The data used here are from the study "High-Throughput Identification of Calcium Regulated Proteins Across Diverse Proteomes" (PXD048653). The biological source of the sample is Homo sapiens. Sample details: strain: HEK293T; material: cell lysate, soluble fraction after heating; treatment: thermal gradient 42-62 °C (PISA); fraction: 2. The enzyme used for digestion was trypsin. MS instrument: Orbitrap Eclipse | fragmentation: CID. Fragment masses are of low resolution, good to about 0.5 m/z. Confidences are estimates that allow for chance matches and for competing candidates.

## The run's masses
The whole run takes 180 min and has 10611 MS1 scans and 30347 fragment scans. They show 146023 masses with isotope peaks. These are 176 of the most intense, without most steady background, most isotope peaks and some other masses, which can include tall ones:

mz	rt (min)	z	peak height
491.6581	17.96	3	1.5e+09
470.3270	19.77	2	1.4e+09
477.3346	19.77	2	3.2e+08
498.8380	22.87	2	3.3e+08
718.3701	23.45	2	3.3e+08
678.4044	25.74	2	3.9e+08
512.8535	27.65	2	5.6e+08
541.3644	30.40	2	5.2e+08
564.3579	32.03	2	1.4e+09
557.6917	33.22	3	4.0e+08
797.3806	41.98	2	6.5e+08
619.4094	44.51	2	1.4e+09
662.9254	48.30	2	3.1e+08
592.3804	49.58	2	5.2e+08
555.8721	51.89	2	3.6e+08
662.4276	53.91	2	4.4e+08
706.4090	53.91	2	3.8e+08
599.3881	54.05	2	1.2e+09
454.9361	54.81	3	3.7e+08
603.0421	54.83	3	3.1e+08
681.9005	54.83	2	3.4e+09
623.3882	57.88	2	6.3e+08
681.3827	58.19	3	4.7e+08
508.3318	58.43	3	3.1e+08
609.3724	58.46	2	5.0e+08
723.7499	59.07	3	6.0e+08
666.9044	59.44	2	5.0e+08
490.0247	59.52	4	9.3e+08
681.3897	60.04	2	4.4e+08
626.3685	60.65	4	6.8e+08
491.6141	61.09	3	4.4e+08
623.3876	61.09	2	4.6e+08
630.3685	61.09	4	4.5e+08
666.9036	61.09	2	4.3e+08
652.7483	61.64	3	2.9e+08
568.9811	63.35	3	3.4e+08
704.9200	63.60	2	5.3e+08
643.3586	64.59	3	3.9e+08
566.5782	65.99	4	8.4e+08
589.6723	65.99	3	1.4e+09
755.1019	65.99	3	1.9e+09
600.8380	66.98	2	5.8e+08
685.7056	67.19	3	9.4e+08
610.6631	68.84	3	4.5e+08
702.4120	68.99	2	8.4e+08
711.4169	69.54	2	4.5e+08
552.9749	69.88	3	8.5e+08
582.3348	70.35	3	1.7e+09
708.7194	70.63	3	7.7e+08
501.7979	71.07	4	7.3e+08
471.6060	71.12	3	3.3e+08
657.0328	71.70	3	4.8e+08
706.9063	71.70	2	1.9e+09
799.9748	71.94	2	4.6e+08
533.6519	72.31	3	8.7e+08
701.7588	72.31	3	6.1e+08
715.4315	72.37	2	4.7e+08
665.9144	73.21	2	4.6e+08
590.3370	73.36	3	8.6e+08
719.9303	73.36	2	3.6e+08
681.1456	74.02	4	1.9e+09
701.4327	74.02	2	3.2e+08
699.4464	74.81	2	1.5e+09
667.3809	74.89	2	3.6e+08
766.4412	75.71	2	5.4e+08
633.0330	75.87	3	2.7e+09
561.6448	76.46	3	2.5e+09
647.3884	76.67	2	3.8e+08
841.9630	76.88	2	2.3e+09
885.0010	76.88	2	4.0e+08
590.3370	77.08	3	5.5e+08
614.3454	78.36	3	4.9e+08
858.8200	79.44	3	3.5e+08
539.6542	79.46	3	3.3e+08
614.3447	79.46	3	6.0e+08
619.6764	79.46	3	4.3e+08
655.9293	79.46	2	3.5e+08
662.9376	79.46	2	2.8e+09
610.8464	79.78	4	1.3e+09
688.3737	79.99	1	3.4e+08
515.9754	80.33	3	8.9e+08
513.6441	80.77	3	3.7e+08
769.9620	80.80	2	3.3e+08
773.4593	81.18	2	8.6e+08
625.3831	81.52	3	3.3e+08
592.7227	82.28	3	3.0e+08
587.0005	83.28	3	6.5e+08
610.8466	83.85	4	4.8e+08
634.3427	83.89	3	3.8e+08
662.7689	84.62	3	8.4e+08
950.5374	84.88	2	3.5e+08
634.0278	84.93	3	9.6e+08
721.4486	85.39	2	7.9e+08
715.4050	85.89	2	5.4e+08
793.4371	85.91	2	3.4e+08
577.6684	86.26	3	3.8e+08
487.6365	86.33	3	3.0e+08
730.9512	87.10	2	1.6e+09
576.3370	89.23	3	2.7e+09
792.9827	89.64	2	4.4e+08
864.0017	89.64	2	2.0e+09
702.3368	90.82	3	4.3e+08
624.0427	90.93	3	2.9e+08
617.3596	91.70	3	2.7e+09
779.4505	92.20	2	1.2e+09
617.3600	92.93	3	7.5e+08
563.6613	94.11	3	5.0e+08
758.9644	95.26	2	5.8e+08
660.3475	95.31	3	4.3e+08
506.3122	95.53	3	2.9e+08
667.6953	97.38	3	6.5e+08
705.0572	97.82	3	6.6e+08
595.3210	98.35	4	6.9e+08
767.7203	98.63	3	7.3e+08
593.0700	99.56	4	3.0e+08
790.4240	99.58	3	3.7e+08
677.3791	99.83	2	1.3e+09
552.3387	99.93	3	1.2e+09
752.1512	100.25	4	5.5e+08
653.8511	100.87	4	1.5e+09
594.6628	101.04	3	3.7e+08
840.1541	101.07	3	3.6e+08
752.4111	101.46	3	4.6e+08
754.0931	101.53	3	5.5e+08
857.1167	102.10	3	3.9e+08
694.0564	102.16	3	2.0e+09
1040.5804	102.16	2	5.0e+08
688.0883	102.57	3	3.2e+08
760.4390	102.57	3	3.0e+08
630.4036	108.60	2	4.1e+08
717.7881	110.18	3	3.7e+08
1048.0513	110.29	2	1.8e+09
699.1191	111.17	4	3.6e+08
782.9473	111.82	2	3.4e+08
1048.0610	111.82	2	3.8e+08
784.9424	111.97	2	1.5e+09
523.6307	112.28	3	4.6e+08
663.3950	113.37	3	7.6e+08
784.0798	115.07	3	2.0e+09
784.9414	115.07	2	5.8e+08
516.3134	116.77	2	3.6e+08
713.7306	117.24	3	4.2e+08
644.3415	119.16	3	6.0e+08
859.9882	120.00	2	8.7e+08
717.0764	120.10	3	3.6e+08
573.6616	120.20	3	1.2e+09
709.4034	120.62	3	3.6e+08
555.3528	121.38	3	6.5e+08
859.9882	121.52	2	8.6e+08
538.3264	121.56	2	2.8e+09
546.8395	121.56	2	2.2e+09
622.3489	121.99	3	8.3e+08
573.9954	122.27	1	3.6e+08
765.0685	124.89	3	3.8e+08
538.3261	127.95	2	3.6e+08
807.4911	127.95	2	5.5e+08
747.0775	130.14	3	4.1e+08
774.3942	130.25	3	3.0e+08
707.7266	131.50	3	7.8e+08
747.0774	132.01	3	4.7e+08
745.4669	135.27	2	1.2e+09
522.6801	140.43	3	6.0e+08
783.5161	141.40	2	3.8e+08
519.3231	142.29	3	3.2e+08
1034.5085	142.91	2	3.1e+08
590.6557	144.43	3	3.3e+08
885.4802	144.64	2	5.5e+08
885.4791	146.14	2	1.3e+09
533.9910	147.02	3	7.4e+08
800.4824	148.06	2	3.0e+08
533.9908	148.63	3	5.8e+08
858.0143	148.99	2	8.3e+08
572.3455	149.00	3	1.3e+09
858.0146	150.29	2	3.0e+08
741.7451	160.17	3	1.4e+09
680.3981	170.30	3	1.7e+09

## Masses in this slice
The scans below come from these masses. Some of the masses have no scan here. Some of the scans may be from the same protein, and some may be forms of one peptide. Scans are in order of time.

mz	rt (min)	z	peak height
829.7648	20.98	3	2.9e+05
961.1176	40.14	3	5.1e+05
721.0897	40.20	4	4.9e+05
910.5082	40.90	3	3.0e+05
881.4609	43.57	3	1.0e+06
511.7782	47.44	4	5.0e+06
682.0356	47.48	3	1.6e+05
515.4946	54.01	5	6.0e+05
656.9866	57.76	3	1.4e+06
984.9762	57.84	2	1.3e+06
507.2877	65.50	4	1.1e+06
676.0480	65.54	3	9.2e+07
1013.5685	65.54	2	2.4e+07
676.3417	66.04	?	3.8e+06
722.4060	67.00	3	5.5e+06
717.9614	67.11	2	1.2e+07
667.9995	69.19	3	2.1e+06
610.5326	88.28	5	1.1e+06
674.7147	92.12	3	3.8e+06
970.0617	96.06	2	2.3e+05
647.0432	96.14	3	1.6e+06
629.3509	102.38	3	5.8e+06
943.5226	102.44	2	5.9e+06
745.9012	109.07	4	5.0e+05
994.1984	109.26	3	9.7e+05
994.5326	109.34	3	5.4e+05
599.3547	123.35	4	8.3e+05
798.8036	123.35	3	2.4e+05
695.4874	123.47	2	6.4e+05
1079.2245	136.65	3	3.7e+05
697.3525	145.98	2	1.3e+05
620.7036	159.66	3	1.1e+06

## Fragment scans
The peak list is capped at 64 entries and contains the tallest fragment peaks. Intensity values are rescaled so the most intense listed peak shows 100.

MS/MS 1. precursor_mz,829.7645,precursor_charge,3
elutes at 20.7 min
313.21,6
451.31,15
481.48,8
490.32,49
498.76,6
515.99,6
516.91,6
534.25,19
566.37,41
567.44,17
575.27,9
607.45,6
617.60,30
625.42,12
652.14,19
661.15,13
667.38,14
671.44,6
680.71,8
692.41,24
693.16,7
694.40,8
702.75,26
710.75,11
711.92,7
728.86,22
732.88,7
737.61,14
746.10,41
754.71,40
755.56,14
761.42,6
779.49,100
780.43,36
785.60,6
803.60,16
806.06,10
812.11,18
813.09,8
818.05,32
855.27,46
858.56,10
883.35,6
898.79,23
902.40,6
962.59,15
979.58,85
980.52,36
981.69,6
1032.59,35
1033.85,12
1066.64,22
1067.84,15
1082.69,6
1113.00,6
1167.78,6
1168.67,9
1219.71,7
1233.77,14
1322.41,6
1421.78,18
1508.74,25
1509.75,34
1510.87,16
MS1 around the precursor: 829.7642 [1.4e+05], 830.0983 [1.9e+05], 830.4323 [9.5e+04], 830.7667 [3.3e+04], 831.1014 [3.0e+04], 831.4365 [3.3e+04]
Annotated peaks:
mz,ion
779.49,b5
979.58,y6
490.32,y6²⁺
855.27,y14²⁺
746.10,b13-H2O²⁺
566.37,y2
754.71,b13²⁺ or y4
980.52,y6 M+1
780.43,b5 M+1
1032.59,b8
617.60,b10²⁺
1508.74,b13
692.41,b4
898.79,y15²⁺
728.86,y11²⁺
1066.64,y7
652.14,b11-H2O²⁺
1421.78,b12
567.44,y2 M+1
803.60,b14²⁺
451.31,y1
962.59,y6-NH3
1233.77,b10
667.38,y3
661.15,b11²⁺
858.56,b15-H2O²⁺ or b6-H2O
761.42,b5-H2O
1167.78,y8
671.44,y10²⁺
Putative peptide: (+304.21)-TNATSPGVNSSTSPQSTDK(+304.21)
Assignment confidence: confident, 99%
Source protein: SLIT-ROBO Rho GTPase-activating protein 2 (SRGAP2, O75044)

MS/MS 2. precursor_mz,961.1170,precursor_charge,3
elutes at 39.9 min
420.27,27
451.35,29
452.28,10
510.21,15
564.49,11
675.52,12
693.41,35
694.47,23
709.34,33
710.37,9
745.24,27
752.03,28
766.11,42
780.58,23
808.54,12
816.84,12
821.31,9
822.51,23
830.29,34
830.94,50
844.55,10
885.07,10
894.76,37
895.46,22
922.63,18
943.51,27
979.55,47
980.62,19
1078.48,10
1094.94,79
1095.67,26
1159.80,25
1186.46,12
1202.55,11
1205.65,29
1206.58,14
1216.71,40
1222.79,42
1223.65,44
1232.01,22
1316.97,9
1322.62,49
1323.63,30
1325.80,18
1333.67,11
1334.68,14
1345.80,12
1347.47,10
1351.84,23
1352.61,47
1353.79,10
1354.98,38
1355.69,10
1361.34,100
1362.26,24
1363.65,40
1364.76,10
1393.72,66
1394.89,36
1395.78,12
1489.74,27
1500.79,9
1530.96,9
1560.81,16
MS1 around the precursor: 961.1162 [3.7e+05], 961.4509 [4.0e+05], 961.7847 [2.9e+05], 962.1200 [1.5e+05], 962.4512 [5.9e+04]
Annotated peaks:
mz,ion
1094.94,b16²⁺
1393.72,b9
1322.62,b8
979.55,y6
1222.79,y8
766.11,b10²⁺
894.76,b12²⁺
1394.89,b9 M+1
693.41,y3
830.29,b11²⁺
709.34,b3
1323.63,b8 M+1
451.35,y1
1205.65,y8-NH3
745.24,y10²⁺
420.27,b1
1159.80,b17²⁺
780.58,y11²⁺
822.51,b4
1351.84,y9
1232.01,y18²⁺
922.63,y5
1206.58,y8-NH3 M+1
1334.68,y9-NH3
808.54,y4
675.52,y3-H2O
1333.67,y9-H2O
564.49,y2
452.28,y1 M+1
710.37,b3 M+1
Putative peptide: (+304.21)-DC(+57.02)ELENQEAHEQDGNDELK(+304.21)
Assignment confidence: confident, 99%
Source protein: SAFB-like transcription modulator (SLTM, Q9NWH9)

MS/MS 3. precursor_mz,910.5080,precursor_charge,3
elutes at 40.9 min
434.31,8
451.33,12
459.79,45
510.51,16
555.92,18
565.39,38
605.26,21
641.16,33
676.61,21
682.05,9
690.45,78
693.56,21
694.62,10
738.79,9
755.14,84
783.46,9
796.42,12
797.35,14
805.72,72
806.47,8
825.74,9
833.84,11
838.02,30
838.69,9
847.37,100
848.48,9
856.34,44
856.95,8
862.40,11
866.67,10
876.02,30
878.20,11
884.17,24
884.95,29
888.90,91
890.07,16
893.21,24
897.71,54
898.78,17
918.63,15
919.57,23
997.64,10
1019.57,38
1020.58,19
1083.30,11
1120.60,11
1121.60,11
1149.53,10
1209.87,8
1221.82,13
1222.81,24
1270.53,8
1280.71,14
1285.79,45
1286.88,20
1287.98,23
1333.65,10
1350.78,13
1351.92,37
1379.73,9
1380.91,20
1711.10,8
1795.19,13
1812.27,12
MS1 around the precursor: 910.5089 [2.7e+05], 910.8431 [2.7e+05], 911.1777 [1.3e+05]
Annotated peaks:
mz,ion
755.14,b8²⁺
690.45,b7²⁺
805.72,b9²⁺
897.71,b11-H2O²⁺
459.79,y5²⁺
856.34,b10²⁺
1019.57,y6
565.39,y2
641.16,b6²⁺
693.56,y3
1020.58,y6 M+1
555.92,b4²⁺
510.51,y6²⁺
918.63,y5
1280.71,b6
1350.78,y9
1221.82,y8
451.33,y1
796.42,b9-H2O²⁺
1083.30,b14²⁺
1120.60,y7
694.62,y3 M+1
866.67,b2
1379.73,b7
838.69,a2
1209.87,b5
1711.10,b10
Putative peptide: (+304.21)-EK(+304.21)DEVAVETTTPQQNK(+304.21)
Assignment confidence: confident, 99%
Source protein: CBP80/20-dependent translation initiation factor (CTIF, O43310)

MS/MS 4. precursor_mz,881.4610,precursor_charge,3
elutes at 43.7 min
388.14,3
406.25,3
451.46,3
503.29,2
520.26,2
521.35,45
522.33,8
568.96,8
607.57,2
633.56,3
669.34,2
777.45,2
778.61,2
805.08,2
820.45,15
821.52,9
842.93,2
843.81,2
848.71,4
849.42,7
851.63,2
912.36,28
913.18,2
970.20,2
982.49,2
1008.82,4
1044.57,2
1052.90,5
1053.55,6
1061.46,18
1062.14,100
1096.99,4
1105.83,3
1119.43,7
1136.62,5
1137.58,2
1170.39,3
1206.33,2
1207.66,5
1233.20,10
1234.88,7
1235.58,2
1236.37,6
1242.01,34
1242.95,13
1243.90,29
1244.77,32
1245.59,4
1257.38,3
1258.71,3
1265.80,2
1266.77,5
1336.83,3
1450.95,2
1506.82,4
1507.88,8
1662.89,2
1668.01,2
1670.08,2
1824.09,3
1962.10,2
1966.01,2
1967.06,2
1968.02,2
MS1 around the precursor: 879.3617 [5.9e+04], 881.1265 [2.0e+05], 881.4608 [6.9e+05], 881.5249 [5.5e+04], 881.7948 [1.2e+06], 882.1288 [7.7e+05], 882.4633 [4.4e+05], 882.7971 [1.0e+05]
Annotated peaks:
mz,ion
521.35,b2
912.36,y14²⁺
1061.46,y17²⁺
820.45,b5
821.52,b5 M+1
522.33,b2 M+1
848.71,y5
1336.83,y9
451.46,y1
633.56,y8²⁺
406.25,b1
777.45,y4
1265.80,y8
Putative peptide: (+304.21)-TDPSDSQTGLAEQC(+57.02)AGIRK(+304.21)
Assignment confidence: confident, 99%
Source protein: Cyclin-dependent kinase inhibitor 1B (CDKN1B, P46527)

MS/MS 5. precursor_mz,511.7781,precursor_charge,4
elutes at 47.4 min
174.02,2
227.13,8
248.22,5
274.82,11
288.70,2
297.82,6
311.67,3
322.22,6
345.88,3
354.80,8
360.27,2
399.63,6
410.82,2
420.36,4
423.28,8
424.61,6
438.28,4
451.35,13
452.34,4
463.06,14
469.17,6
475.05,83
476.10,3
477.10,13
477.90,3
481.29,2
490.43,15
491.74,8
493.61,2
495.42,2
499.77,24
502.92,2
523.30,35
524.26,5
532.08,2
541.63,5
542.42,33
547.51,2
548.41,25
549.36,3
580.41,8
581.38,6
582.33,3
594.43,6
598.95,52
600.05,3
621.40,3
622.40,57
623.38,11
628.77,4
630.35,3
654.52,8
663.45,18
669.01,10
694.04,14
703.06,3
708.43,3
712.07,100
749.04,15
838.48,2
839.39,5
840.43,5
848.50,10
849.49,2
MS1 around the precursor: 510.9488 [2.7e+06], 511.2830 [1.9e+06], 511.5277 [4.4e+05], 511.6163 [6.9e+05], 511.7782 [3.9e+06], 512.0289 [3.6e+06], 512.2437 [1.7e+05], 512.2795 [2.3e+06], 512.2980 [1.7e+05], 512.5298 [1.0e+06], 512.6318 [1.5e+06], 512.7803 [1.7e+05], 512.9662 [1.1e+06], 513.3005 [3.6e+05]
Annotated peaks:
mz,ion
712.07,y9²⁺
475.05,y9³⁺
622.40,b2
598.95,y7²⁺
523.30,b1
542.42,y6²⁺
548.41,y2
499.77,b9³⁺
663.45,y8²⁺
749.04,b9²⁺
451.35,y1
274.82,y2²⁺
623.38,b2 M+1
669.01,b8²⁺
848.50,b4
491.74,y5²⁺
594.43,a2
524.26,b1 M+1
452.34,y1 M+1
549.36,y2 M+1
708.43,y3
849.49,b4 M+1
481.29,b5²⁺
Putative peptide: (+304.21)-W(+31.99)VPEITHHC(+57.02)PK(+304.21)
Assignment confidence: fairly confident, 90%
Source protein: Cell division control protein 42 homolog (CDC42, P60953)

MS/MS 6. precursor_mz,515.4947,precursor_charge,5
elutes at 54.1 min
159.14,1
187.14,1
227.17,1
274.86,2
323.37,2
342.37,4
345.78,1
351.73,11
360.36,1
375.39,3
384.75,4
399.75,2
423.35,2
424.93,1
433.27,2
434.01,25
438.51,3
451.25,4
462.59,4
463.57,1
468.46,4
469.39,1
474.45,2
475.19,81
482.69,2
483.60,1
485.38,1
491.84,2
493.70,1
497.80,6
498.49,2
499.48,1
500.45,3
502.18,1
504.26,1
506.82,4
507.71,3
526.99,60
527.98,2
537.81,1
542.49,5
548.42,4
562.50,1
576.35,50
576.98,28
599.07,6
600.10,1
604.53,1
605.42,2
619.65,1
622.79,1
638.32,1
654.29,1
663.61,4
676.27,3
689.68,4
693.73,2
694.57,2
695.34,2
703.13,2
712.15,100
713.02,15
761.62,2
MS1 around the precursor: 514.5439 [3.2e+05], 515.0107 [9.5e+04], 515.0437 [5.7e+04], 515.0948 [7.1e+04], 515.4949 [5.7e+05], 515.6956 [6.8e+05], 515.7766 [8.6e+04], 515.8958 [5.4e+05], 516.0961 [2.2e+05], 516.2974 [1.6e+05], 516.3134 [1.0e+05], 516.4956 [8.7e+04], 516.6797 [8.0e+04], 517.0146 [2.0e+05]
Against scan 5, the neutral mass is about 529.35 Da heavier. Shared peaks include that scan's y1, y2, y6²⁺, y7²⁺, y8²⁺, y9²⁺ and y9³⁺.
Annotated peaks:
mz,ion
712.15,y9²⁺
475.19,y9³⁺
526.99,b3²⁺
576.35,b4²⁺
434.01,b2²⁺ or b1
599.07,y7²⁺
542.49,y6²⁺
689.68,b6²⁺
663.61,y8²⁺
548.42,y2
451.25,y1
Putative peptide: (+304.21)-EK(+304.21)WVPEITHHC(+57.02)PK(+304.21)
Assignment confidence: confident, 99%
Source protein: Cell division control protein 42 homolog (CDC42, P60953)

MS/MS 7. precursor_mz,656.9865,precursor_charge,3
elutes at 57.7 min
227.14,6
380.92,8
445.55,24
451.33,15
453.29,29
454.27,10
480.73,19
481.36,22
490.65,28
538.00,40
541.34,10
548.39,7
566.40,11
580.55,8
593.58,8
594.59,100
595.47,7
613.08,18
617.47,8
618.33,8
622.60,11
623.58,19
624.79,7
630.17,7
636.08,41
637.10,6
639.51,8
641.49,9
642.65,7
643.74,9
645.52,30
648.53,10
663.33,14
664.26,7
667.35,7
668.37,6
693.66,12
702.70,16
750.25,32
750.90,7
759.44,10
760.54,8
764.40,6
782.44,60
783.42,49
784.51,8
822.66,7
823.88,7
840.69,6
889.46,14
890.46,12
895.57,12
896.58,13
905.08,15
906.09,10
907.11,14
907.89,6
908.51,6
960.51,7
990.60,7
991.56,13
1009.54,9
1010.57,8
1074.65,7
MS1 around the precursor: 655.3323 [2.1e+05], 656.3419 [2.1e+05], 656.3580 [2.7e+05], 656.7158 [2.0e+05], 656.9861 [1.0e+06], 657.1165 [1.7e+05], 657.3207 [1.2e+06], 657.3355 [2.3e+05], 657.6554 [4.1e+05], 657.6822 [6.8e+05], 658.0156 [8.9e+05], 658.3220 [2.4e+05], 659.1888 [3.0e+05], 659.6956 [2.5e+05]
Annotated peaks:
mz,ion
594.59,b8²⁺
782.44,y6
538.00,b7²⁺
750.25,b11-H2O²⁺
453.29,y3
889.46,b5
663.33,b3
991.56,y8-H2O
895.57,y7
566.40,y4
454.27,y3 M+1
1009.54,y8
664.26,b3 M+1
1074.65,b7
960.51,b6
667.35,y5
764.40,y6-H2O
227.14,y3²⁺
840.69,b12²⁺
Putative peptide: (+304.21)-ENDPEANIDTIYDR
Assignment confidence: confident, 99%
Source protein: Zinc finger protein 638 (ZNF638, Q14966)

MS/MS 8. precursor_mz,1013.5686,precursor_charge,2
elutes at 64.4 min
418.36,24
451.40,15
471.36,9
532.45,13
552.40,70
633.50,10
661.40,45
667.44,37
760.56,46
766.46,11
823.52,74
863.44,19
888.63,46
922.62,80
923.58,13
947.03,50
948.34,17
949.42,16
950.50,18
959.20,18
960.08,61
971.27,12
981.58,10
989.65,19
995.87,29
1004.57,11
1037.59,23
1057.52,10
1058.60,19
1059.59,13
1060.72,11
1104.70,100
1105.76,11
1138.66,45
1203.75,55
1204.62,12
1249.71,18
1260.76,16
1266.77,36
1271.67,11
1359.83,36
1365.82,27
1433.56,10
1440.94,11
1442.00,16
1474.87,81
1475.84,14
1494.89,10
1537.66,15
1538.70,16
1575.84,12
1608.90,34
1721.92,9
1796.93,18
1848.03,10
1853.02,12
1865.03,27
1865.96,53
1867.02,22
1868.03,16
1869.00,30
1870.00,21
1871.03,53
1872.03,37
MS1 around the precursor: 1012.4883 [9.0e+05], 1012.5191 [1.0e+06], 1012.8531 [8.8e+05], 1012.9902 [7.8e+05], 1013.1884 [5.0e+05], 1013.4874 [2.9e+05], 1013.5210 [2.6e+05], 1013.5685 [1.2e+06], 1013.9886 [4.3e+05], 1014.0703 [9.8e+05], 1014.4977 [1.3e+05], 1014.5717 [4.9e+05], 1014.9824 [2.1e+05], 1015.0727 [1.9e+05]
Annotated peaks:
mz,ion
1104.70,b7
1474.87,b11
922.62,y6
823.52,y5
552.40,y2
1203.75,b8
760.56,b4
888.63,b5
1138.66,y8
661.40,b3
667.44,y3
1359.83,b10
1266.77,y9
1608.90,y12
1365.82,y10
418.36,b1
1037.59,y7
989.65,b6
1249.71,y9-NH3
1260.76,b9
451.40,y1
1475.84,b11 M+1
532.45,b2
923.58,y6 M+1
1204.62,b8 M+1
1575.84,b12
1004.57,prec-H2O²⁺
766.46,y4
1105.76,b7 M+1
1494.89,y11
633.50,a3
Putative peptide: (+304.21)-INEVQTDVGVDTK(+304.21)
Assignment confidence: confident, 99%
Source protein: Twinfilin-1 (TWF1, Q12792)

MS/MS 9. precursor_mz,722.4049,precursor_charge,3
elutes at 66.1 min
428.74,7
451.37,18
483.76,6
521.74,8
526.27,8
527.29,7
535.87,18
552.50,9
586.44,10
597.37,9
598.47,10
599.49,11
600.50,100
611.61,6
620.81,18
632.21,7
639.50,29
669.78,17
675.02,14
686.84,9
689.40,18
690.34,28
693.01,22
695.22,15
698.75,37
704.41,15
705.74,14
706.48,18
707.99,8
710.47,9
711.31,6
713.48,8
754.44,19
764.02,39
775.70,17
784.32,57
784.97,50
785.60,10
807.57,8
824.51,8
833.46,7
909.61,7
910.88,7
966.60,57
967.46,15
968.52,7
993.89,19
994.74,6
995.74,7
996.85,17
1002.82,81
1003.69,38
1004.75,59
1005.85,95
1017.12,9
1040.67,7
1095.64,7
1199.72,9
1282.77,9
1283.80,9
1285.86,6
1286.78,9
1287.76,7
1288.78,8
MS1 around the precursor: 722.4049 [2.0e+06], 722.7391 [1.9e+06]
Annotated peaks:
mz,ion
600.50,b4²⁺
966.60,y6
764.02,b7²⁺
639.50,y3
754.44,y4
535.87,b3²⁺
451.37,y1
967.46,y6 M+1
552.50,y2
1199.72,b4
807.57,b8²⁺
1095.64,y7
483.76,y6²⁺
Putative peptide: (+304.21)-K(+304.21)FWEPDDSTK(+304.21)
Assignment confidence: confident, 99%
Source protein: Pumilio homolog 2 (PUM2, Q8TB72)

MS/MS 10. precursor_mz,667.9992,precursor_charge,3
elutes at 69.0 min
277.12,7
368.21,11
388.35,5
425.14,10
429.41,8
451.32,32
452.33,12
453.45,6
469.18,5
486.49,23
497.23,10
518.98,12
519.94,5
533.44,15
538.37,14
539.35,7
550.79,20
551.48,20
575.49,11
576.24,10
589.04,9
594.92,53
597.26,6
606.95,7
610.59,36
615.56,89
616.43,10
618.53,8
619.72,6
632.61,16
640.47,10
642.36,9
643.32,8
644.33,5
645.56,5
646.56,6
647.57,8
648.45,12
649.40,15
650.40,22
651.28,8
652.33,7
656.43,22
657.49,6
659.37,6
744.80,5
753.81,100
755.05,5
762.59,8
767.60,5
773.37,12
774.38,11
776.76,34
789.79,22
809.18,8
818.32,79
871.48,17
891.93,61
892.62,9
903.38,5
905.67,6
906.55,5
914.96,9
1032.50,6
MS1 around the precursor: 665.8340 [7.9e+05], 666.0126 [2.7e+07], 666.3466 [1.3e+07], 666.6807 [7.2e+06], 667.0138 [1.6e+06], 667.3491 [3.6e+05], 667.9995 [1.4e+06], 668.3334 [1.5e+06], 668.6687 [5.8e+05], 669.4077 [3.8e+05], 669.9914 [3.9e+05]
Annotated peaks:
mz,ion
753.81,y9²⁺
615.56,y7²⁺
818.32,y10²⁺
891.93,y11²⁺
594.92,y11³⁺
486.49,y5²⁺
789.79,b10²⁺
550.79,y6²⁺
773.37,b6
368.21,b3
425.14,y3
497.23,b4
429.41,y4²⁺
Putative peptide: GYFEYIEENK(+304.21)YSR
Assignment confidence: confident, 99%
Source protein: Heterogeneous nuclear ribonucleoprotein U (HNRNPU, Q00839)

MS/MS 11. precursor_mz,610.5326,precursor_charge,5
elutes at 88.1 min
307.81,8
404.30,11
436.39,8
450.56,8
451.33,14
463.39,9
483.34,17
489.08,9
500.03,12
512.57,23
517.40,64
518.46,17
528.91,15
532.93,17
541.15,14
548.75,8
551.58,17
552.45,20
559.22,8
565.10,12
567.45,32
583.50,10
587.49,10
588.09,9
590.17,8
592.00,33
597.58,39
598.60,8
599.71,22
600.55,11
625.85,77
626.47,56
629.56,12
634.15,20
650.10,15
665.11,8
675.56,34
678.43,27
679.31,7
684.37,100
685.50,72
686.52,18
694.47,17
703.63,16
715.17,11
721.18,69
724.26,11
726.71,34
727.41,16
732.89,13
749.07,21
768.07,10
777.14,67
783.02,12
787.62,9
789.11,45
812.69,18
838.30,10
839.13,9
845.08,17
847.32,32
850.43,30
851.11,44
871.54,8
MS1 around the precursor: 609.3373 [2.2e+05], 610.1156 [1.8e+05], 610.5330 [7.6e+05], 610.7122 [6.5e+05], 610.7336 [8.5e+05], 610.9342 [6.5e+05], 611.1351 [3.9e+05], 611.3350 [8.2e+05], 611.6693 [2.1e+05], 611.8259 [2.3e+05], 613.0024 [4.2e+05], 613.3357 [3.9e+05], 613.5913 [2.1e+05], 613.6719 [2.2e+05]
Annotated peaks:
mz,ion
684.37,y15³⁺ or y9²⁺
517.40,b2
789.11,y17³⁺
847.32,y12²⁺
552.45,y2
518.46,b2 M+1
727.41,b10²⁺
451.33,y1
732.89,y10²⁺
404.30,b1
871.54,b5
436.39,b5²⁺
Putative peptide: (+304.21)-VLPAWQGYHPMPHEVEIAHTK(+304.21)
Assignment confidence: confident, 99%
Source protein: CBP80/20-dependent translation initiation factor (CTIF, O43310)

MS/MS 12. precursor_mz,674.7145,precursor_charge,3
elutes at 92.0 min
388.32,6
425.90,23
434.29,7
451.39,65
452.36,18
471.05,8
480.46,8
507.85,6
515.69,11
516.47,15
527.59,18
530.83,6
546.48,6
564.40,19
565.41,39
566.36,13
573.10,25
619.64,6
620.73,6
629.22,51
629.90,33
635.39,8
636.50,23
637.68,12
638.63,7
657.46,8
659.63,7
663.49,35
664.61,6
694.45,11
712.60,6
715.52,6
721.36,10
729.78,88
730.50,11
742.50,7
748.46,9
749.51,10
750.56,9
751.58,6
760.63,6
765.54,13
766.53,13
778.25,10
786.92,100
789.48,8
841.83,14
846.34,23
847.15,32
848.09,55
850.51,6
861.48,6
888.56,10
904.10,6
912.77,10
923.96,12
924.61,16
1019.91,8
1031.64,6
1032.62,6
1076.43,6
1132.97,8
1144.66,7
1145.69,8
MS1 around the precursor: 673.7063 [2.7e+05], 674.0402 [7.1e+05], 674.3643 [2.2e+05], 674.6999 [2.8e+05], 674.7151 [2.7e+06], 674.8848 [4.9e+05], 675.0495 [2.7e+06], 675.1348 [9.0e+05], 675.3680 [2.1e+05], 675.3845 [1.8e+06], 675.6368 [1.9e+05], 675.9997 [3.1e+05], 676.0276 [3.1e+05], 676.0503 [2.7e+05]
Annotated peaks:
mz,ion
729.78,b10²⁺
451.39,y1
629.22,b3
565.41,y2
573.10,b7²⁺
636.50,y3
452.36,y1 M+1
516.47,b6²⁺
566.36,y2 M+1
637.68,y3 M+1
434.29,y1-NH3
1144.66,b7
742.50,b4
1031.64,b6
861.48,y5-NH3
Putative peptide: (+304.21)-LPNLEC(+57.02)IQNANK(+304.21)
Assignment confidence: confident, 99%
Source protein: E3 ubiquitin-protein ligase UBR5 (UBR5, O95071)

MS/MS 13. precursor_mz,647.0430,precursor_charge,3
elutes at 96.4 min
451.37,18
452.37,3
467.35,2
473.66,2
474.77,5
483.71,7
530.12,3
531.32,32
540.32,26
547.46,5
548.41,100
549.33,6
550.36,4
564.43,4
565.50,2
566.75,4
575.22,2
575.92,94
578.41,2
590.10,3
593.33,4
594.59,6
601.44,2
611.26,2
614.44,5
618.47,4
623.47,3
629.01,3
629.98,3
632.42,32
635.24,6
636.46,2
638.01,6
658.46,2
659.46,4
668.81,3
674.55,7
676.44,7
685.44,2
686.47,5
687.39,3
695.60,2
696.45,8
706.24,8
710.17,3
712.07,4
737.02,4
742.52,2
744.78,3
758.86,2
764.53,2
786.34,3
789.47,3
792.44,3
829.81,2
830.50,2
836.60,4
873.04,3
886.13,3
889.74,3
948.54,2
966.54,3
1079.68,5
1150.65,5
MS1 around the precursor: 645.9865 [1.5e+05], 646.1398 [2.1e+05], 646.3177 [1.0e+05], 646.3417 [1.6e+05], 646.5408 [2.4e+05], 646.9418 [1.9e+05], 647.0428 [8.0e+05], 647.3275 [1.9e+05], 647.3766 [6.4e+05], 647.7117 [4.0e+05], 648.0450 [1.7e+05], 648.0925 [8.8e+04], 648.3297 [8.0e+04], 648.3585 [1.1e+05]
Annotated peaks:
mz,ion
548.41,y2
575.92,b8²⁺
632.42,b9²⁺
531.32,y7²⁺ or b7-H2O²⁺
540.32,b7²⁺
451.37,y1
696.45,b10²⁺
676.44,y3
549.33,y2 M+1
1079.68,b7
1150.65,b8
659.46,y3-NH3
452.37,y1 M+1
789.47,y4
966.54,b6
948.54,b6-H2O
Putative peptide: (+304.21)-MSIQDSLALQPK(+304.21)
Assignment confidence: confident, 99%
Source protein: Pleckstrin homology-like domain family B member 2 (PHLDB2, Q86SQ0)

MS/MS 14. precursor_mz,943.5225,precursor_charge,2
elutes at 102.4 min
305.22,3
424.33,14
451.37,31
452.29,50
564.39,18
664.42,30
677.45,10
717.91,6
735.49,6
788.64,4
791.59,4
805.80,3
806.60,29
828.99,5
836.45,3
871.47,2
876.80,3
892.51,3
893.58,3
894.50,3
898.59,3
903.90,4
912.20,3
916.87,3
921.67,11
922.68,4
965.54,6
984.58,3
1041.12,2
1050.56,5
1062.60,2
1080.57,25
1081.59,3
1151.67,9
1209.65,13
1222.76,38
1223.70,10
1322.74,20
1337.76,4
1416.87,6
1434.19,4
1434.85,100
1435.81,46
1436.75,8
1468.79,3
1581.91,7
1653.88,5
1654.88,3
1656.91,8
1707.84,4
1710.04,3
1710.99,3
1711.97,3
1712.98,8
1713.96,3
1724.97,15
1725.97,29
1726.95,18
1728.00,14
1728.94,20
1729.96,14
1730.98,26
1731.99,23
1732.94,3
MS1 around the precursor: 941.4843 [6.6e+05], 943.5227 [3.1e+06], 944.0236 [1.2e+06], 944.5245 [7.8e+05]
Annotated peaks:
mz,ion
1434.85,y10
452.29,b1
1222.76,y8
451.37,y1
664.42,b3
806.60,y4
1080.57,b7
1322.74,b9
564.39,y2
424.33,a1
1209.65,b8
921.67,y5
677.45,y3
1223.70,y8 M+1
1151.67,y7
965.54,b6
735.49,b4
1416.87,y10-H2O
717.91,y10²⁺
1050.56,y6
922.68,y5 M+1
788.64,y4-H2O
1337.76,y9
1081.59,b7 M+1
836.45,b5
1062.60,b7-H2O
Putative peptide: (+304.21)-FPDATEDELLK(+304.21)
Assignment confidence: confident, 99%
Source protein: Ras GTPase-activating-like protein IQGAP2 (IQGAP2, Q13576)

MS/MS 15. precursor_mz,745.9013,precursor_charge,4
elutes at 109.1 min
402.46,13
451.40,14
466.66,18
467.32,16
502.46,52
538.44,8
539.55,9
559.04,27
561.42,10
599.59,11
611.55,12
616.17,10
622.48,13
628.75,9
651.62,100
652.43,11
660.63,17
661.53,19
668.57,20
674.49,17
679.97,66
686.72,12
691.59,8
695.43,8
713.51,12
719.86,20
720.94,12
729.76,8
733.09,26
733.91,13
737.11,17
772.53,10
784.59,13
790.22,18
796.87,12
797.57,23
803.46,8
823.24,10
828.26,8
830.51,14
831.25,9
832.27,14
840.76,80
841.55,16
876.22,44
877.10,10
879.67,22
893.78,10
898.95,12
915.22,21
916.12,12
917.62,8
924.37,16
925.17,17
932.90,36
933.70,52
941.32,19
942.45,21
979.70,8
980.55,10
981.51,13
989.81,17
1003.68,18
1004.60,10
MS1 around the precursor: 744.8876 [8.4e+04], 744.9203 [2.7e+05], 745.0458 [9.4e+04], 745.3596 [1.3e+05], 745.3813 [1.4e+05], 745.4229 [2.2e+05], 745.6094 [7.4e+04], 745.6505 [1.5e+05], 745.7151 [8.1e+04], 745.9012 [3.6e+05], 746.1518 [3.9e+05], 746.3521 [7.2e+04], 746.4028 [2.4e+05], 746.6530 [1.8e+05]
Annotated peaks:
mz,ion
651.62,b9²⁺
840.76,y13²⁺
933.70,y6
502.46,b6²⁺
876.22,y14²⁺
932.90,y15²⁺
733.09,y11²⁺
1003.68,b6
989.81,y16²⁺
674.49,b3
561.42,b2
1004.60,b6 M+1
803.46,b4
Putative peptide: (+304.21)-QQLEEALNASQEEEGSLAAAK(+304.21)R
Assignment confidence: confident, 99%
Source protein: Cingulin (CGN, Q9P2M7)

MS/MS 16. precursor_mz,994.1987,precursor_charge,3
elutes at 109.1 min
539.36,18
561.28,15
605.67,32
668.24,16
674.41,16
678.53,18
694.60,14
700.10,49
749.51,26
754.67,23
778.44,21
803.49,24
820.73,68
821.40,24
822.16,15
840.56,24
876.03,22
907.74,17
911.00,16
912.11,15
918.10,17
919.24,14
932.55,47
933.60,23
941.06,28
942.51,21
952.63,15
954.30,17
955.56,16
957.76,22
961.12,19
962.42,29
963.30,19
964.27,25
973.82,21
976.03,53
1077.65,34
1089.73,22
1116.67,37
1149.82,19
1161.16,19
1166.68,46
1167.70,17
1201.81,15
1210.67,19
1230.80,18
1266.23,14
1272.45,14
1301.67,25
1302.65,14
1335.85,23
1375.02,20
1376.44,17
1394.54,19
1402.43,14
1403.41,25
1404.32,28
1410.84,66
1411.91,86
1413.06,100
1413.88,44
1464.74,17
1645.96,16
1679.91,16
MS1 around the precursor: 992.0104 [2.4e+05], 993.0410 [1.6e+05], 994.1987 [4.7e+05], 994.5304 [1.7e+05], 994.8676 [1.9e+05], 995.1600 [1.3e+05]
The same neutral mass as scan 15, in a different charge state and at about the same time. Shared peaks include scan 15's b2, b3, b4, y6, y13²⁺ and y14²⁺.
Annotated peaks:
mz,ion
820.73,y5
932.55,b5
1116.67,b7 or b18²⁺
1077.65,y8
749.51,y4
1301.67,b9
803.49,b4
840.56,y13²⁺
1335.85,y10
933.60,y6
1089.73,y18²⁺
876.03,y14²⁺
1210.67,y20²⁺
539.36,y8²⁺
1230.80,b8
678.53,y3
1464.74,y11
674.41,b3
1679.91,y13
1645.96,b12
1201.81,y20-H2O²⁺
952.63,b14²⁺
561.28,b2
1302.65,b9 M+1
Putative peptide: (+304.21)-QQLEEALNASQEEEGSLAAAK(+304.21)R
Assignment confidence: confident, 99%
Source protein: Cingulin (CGN, Q9P2M7)

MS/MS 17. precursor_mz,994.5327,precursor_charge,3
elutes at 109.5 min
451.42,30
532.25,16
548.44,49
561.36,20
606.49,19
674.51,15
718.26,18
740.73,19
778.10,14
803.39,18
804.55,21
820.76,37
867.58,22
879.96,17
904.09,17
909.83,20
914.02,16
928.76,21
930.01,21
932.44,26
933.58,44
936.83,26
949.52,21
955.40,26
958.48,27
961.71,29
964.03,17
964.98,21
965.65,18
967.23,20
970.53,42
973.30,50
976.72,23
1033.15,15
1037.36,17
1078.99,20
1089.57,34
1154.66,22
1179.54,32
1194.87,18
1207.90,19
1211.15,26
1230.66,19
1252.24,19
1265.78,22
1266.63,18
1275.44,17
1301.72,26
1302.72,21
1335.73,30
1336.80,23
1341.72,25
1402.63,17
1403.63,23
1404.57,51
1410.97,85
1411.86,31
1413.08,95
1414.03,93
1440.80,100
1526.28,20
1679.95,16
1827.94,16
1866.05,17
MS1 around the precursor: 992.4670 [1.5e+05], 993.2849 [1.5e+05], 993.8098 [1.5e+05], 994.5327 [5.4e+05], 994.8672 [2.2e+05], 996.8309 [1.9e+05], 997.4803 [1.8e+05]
Annotated peaks:
mz,ion
933.58,y6
1089.57,y18²⁺
1335.73,y10
932.44,b5
1301.72,b9
1336.80,y10 M+1
1403.63,b21²⁺
1265.78,y21-H2O²⁺
1302.72,b9 M+1
561.36,b2
1230.66,b8
803.39,b4
1679.95,y13
674.51,b3
Putative peptide: (+304.21)-QQLEEALNASQEEEGSLAAAK(+304.21)R selected as M+1
Assignment confidence: fairly confident, 90%
Source protein: Cingulin (CGN, Q9P2M7)

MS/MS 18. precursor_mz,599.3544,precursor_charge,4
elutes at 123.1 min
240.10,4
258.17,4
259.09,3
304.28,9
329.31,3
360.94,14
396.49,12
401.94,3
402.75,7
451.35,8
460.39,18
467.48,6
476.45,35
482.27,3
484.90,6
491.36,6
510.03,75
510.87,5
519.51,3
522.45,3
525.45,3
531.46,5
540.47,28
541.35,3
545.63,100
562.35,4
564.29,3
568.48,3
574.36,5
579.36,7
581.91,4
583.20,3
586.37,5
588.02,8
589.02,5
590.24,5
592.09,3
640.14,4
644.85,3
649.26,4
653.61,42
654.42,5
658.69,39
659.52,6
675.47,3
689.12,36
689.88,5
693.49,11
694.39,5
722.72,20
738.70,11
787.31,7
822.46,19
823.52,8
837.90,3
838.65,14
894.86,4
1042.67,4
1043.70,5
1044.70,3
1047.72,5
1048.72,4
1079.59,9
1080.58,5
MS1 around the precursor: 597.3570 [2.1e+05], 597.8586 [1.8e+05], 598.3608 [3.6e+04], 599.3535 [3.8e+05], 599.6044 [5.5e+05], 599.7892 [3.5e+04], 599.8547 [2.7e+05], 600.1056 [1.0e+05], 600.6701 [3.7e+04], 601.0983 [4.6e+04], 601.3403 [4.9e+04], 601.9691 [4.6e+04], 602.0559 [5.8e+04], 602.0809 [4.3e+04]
Annotated peaks:
mz,ion
545.63,y7²⁺
510.03,y6²⁺
653.61,b8²⁺
658.69,y9²⁺
689.12,b9²⁺
476.45,b5²⁺
540.47,b6²⁺
722.72,y10²⁺
822.46,b4
460.39,y5²⁺
360.94,y3²⁺
396.49,y4²⁺
693.49,b3
738.70,b10²⁺
1079.59,b6
304.28,y2²⁺
588.02,b7-H2O²⁺
823.52,b4 M+1
451.35,y1
491.36,b1
1080.58,b6 M+1
574.36,b2-H2O
694.39,b3 M+1
564.29,a2
675.47,b3-H2O
Putative peptide: (+304.21)-WTTEEQLLAVQAIRK(+304.21)
Assignment confidence: confident, 99%
Source protein: REST corepressor 1 (RCOR1, Q9UKL0)

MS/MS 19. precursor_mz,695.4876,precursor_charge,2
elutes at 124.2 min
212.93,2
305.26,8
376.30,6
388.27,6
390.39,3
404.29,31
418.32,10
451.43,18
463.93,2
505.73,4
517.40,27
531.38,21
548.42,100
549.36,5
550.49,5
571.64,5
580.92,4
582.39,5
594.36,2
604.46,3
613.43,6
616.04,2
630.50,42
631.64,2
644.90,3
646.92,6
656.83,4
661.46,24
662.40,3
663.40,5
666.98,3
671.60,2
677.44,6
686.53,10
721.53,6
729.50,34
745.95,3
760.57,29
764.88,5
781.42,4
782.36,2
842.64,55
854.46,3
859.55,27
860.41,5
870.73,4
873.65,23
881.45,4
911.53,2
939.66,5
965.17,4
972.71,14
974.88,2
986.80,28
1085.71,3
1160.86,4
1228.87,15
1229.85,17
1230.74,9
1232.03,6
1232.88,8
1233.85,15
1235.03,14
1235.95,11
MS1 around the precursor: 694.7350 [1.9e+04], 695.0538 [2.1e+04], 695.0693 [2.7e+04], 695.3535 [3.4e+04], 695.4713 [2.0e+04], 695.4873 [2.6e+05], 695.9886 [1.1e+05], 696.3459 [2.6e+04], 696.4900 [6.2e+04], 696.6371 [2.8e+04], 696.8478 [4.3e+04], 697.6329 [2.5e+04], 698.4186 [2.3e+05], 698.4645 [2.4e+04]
Annotated peaks:
mz,ion
548.42,y2
842.64,b5
630.50,b3
729.50,b4
404.29,b1
760.57,y4
986.80,y6
517.40,b2
661.46,y3
873.65,y5
531.38,y2-NH3
451.43,y1
686.53,prec-H2O²⁺
376.30,a1
939.66,b6
549.36,y2 M+1
662.40,y3 M+1
631.64,b3 M+1
Putative peptide: (+304.21)-VLLVLPK(+304.21)
Assignment confidence: confident, 99%
Source protein: SLIT-ROBO Rho GTPase-activating protein 2 (SRGAP2, O75044)

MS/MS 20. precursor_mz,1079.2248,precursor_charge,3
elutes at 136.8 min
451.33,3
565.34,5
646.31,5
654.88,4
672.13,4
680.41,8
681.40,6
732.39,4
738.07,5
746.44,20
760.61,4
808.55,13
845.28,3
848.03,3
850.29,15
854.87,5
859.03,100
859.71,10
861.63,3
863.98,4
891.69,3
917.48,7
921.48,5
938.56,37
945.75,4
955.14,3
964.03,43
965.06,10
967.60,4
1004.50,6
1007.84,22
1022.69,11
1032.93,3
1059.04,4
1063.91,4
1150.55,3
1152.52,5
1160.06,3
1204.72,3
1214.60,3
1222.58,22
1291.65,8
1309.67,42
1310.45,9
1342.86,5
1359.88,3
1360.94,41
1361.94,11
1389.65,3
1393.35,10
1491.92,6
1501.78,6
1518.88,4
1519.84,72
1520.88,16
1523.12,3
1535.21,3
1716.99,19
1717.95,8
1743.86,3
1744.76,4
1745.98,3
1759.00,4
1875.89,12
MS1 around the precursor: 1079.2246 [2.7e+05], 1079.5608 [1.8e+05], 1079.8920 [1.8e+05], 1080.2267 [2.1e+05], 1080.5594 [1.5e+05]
Annotated peaks:
mz,ion
859.03,y12²⁺
1519.84,b11
964.03,y14²⁺
1309.67,b9
1360.94,y9
938.56,b14²⁺
1222.58,b8
1007.84,y15²⁺
746.44,y10²⁺
1716.99,y12
1520.88,b11 M+1
850.29,y12-H2O²⁺
808.55,y4
1875.89,b14
1022.69,y6
1361.94,y9 M+1
1393.35,b22²⁺
680.41,y3
1291.65,b9-H2O
1717.95,y12 M+1
917.48,b5
1491.92,y10
1004.50,b6
1501.78,b11-H2O
921.48,y5
565.34,y2
1342.86,y9-H2O
760.61,b11²⁺
732.39,b3
863.98,b13-H2O²⁺
451.33,y1
1150.55,y7
1389.65,b10-NH3
1214.60,b19²⁺
955.14,y14-H2O²⁺
1204.72,b8-H2O
Putative peptide: (+304.21)-YTYGQSSMSPLPQMPIQTLQDNK(+304.21)
Assignment confidence: confident, 99%
Source protein: Forkhead box protein O1 (FOXO1, Q12778)

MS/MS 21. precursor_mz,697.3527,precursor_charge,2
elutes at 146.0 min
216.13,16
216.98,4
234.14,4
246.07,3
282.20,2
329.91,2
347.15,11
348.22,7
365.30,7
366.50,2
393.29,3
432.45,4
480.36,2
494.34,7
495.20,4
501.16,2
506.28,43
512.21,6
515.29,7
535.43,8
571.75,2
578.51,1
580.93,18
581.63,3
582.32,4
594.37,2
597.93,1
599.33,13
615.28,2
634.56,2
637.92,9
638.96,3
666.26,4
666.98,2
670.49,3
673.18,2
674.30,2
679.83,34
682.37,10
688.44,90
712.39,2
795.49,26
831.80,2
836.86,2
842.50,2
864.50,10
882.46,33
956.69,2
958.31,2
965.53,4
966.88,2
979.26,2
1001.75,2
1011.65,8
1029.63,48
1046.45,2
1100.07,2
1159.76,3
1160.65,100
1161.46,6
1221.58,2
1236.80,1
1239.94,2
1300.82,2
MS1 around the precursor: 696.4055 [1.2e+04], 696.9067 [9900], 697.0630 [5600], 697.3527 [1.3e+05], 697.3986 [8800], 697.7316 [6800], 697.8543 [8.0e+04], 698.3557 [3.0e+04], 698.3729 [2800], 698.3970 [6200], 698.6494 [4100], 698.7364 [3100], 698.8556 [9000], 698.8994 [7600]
Annotated peaks:
mz,ion
1160.65,b7
688.44,prec-H2O²⁺
1029.63,b6
882.46,b5
795.49,b4
216.13,y2-H2O
599.33,y5
347.15,y3-H2O
682.37,b3
864.50,b5-H2O
535.43,b2
1011.65,b6-H2O
494.34,y4-H2O
365.30,y3
512.21,y4
1161.46,b7 M+1
234.14,y2
582.32,y5-NH3
842.50,y7-NH3
Putative peptide: (+304.21)-TEFLSFMNT
Assignment confidence: confident, 99%
Source protein: Protein S100-A11 (S100A11, P31949)

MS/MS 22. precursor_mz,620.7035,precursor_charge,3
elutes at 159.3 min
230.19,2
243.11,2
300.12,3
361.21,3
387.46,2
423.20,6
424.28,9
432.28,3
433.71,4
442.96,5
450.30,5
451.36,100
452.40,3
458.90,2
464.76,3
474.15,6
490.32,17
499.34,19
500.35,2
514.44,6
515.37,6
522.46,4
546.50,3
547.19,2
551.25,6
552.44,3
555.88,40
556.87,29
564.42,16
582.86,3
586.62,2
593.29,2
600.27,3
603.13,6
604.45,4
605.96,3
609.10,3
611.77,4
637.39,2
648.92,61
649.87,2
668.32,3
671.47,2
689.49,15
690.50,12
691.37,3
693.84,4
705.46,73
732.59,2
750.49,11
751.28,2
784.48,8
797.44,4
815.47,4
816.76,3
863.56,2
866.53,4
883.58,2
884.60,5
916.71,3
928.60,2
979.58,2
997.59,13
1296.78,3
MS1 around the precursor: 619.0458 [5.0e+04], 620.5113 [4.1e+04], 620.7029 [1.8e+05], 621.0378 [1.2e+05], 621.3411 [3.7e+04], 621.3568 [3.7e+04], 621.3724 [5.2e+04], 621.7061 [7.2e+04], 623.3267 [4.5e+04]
Annotated peaks:
mz,ion
451.36,y1
705.46,b10²⁺
648.92,b9²⁺
555.88,b7²⁺
499.34,b6²⁺
490.32,b6-H2O²⁺
564.42,y2
997.59,b6
750.49,y4
884.60,b5
442.96,b5²⁺
604.45,y3-NH3
866.53,b5-H2O
797.44,b4
1296.78,b9
546.50,y2-H2O
452.40,y1 M+1
668.32,b3
432.28,y5²⁺
732.59,y4-H2O
979.58,b6-H2O
863.56,y5
Putative peptide: (+304.21)-TYVESILEGIK(+304.21)
Assignment confidence: confident, 99%
Source protein: N6-Methyl-AMP deaminase (MAPDA, Q6DHV7)

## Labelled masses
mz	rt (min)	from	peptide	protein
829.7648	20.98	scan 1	(+304.21)-TNATSPGVNSSTSPQSTDK(+304.21)	SRGAP2
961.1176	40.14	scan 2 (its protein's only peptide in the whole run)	(+304.21)-DC(+57.02)ELENQEAHEQDGNDELK(+304.21)	SLTM (rests on one peptide)
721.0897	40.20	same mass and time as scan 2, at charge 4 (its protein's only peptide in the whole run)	(+304.21)-DC(+57.02)ELENQEAHEQDGNDELK(+304.21)	SLTM (rests on one peptide)
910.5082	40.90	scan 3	(+304.21)-EK(+304.21)DEVAVETTTPQQNK(+304.21)	CTIF
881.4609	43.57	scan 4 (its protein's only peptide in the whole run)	(+304.21)-TDPSDSQTGLAEQC(+57.02)AGIRK(+304.21)	CDKN1B (rests on one peptide)
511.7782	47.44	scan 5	(+304.21)-W(+31.99)VPEITHHC(+57.02)PK(+304.21)	CDC42
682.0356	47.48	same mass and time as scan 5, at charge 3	(+304.21)-W(+31.99)VPEITHHC(+57.02)PK(+304.21)	CDC42
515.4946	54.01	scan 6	(+304.21)-EK(+304.21)WVPEITHHC(+57.02)PK(+304.21)	CDC42
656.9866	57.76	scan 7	(+304.21)-ENDPEANIDTIYDR	ZNF638
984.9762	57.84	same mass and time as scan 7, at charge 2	(+304.21)-ENDPEANIDTIYDR	ZNF638
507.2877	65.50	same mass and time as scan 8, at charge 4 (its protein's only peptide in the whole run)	(+304.21)-INEVQTDVGVDTK(+304.21)	TWF1 (rests on one peptide)
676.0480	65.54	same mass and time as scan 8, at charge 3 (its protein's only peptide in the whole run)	(+304.21)-INEVQTDVGVDTK(+304.21)	TWF1 (rests on one peptide)
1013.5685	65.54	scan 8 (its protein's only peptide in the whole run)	(+304.21)-INEVQTDVGVDTK(+304.21)	TWF1 (rests on one peptide)
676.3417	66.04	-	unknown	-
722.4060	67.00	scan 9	(+304.21)-K(+304.21)FWEPDDSTK(+304.21)	PUM2
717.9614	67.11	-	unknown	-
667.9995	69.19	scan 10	GYFEYIEENK(+304.21)YSR	HNRNPU
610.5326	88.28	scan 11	(+304.21)-VLPAWQGYHPMPHEVEIAHTK(+304.21)	CTIF
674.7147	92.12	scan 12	(+304.21)-LPNLEC(+57.02)IQNANK(+304.21)	UBR5
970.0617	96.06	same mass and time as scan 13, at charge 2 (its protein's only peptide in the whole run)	(+304.21)-MSIQDSLALQPK(+304.21)	PHLDB2 (rests on one peptide)
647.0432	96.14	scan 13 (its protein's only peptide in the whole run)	(+304.21)-MSIQDSLALQPK(+304.21)	PHLDB2 (rests on one peptide)
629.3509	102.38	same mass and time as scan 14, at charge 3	(+304.21)-FPDATEDELLK(+304.21)	IQGAP2
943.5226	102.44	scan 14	(+304.21)-FPDATEDELLK(+304.21)	IQGAP2
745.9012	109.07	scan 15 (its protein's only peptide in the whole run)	(+304.21)-QQLEEALNASQEEEGSLAAAK(+304.21)R	CGN (rests on one peptide)
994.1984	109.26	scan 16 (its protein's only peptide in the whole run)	(+304.21)-QQLEEALNASQEEEGSLAAAK(+304.21)R	CGN (rests on one peptide)
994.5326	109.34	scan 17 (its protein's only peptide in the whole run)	(+304.21)-QQLEEALNASQEEEGSLAAAK(+304.21)R selected as M+1	CGN (rests on one peptide)
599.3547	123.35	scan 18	(+304.21)-WTTEEQLLAVQAIRK(+304.21)	RCOR1
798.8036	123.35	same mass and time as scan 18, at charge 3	(+304.21)-WTTEEQLLAVQAIRK(+304.21)	RCOR1
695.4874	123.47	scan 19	(+304.21)-VLLVLPK(+304.21)	SRGAP2
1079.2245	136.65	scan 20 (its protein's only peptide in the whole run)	(+304.21)-YTYGQSSMSPLPQMPIQTLQDNK(+304.21)	FOXO1 (rests on one peptide)
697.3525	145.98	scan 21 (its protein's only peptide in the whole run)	(+304.21)-TEFLSFMNT	S100A11 (rests on one peptide)
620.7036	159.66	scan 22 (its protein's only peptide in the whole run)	(+304.21)-TYVESILEGIK(+304.21)	MAPDA (rests on one peptide)

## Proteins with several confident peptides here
- Scans 1 and 19: 2 peptides of SLIT-ROBO Rho GTPase-activating protein 2 (SRGAP2, O75044). These scans cover residues 604-610 and 1049-1067 of its 1071 residues.
- Scans 3 and 11: 2 peptides of CBP80/20-dependent translation initiation factor (CTIF, O43310). These scans cover residues 164-184 and 356-371 of its 598 residues.
- Scans 5 and 6: 2 peptides of Cell division control protein 42 homolog (CDC42, P60953). These scans cover residues 95-107 of its 191 residues.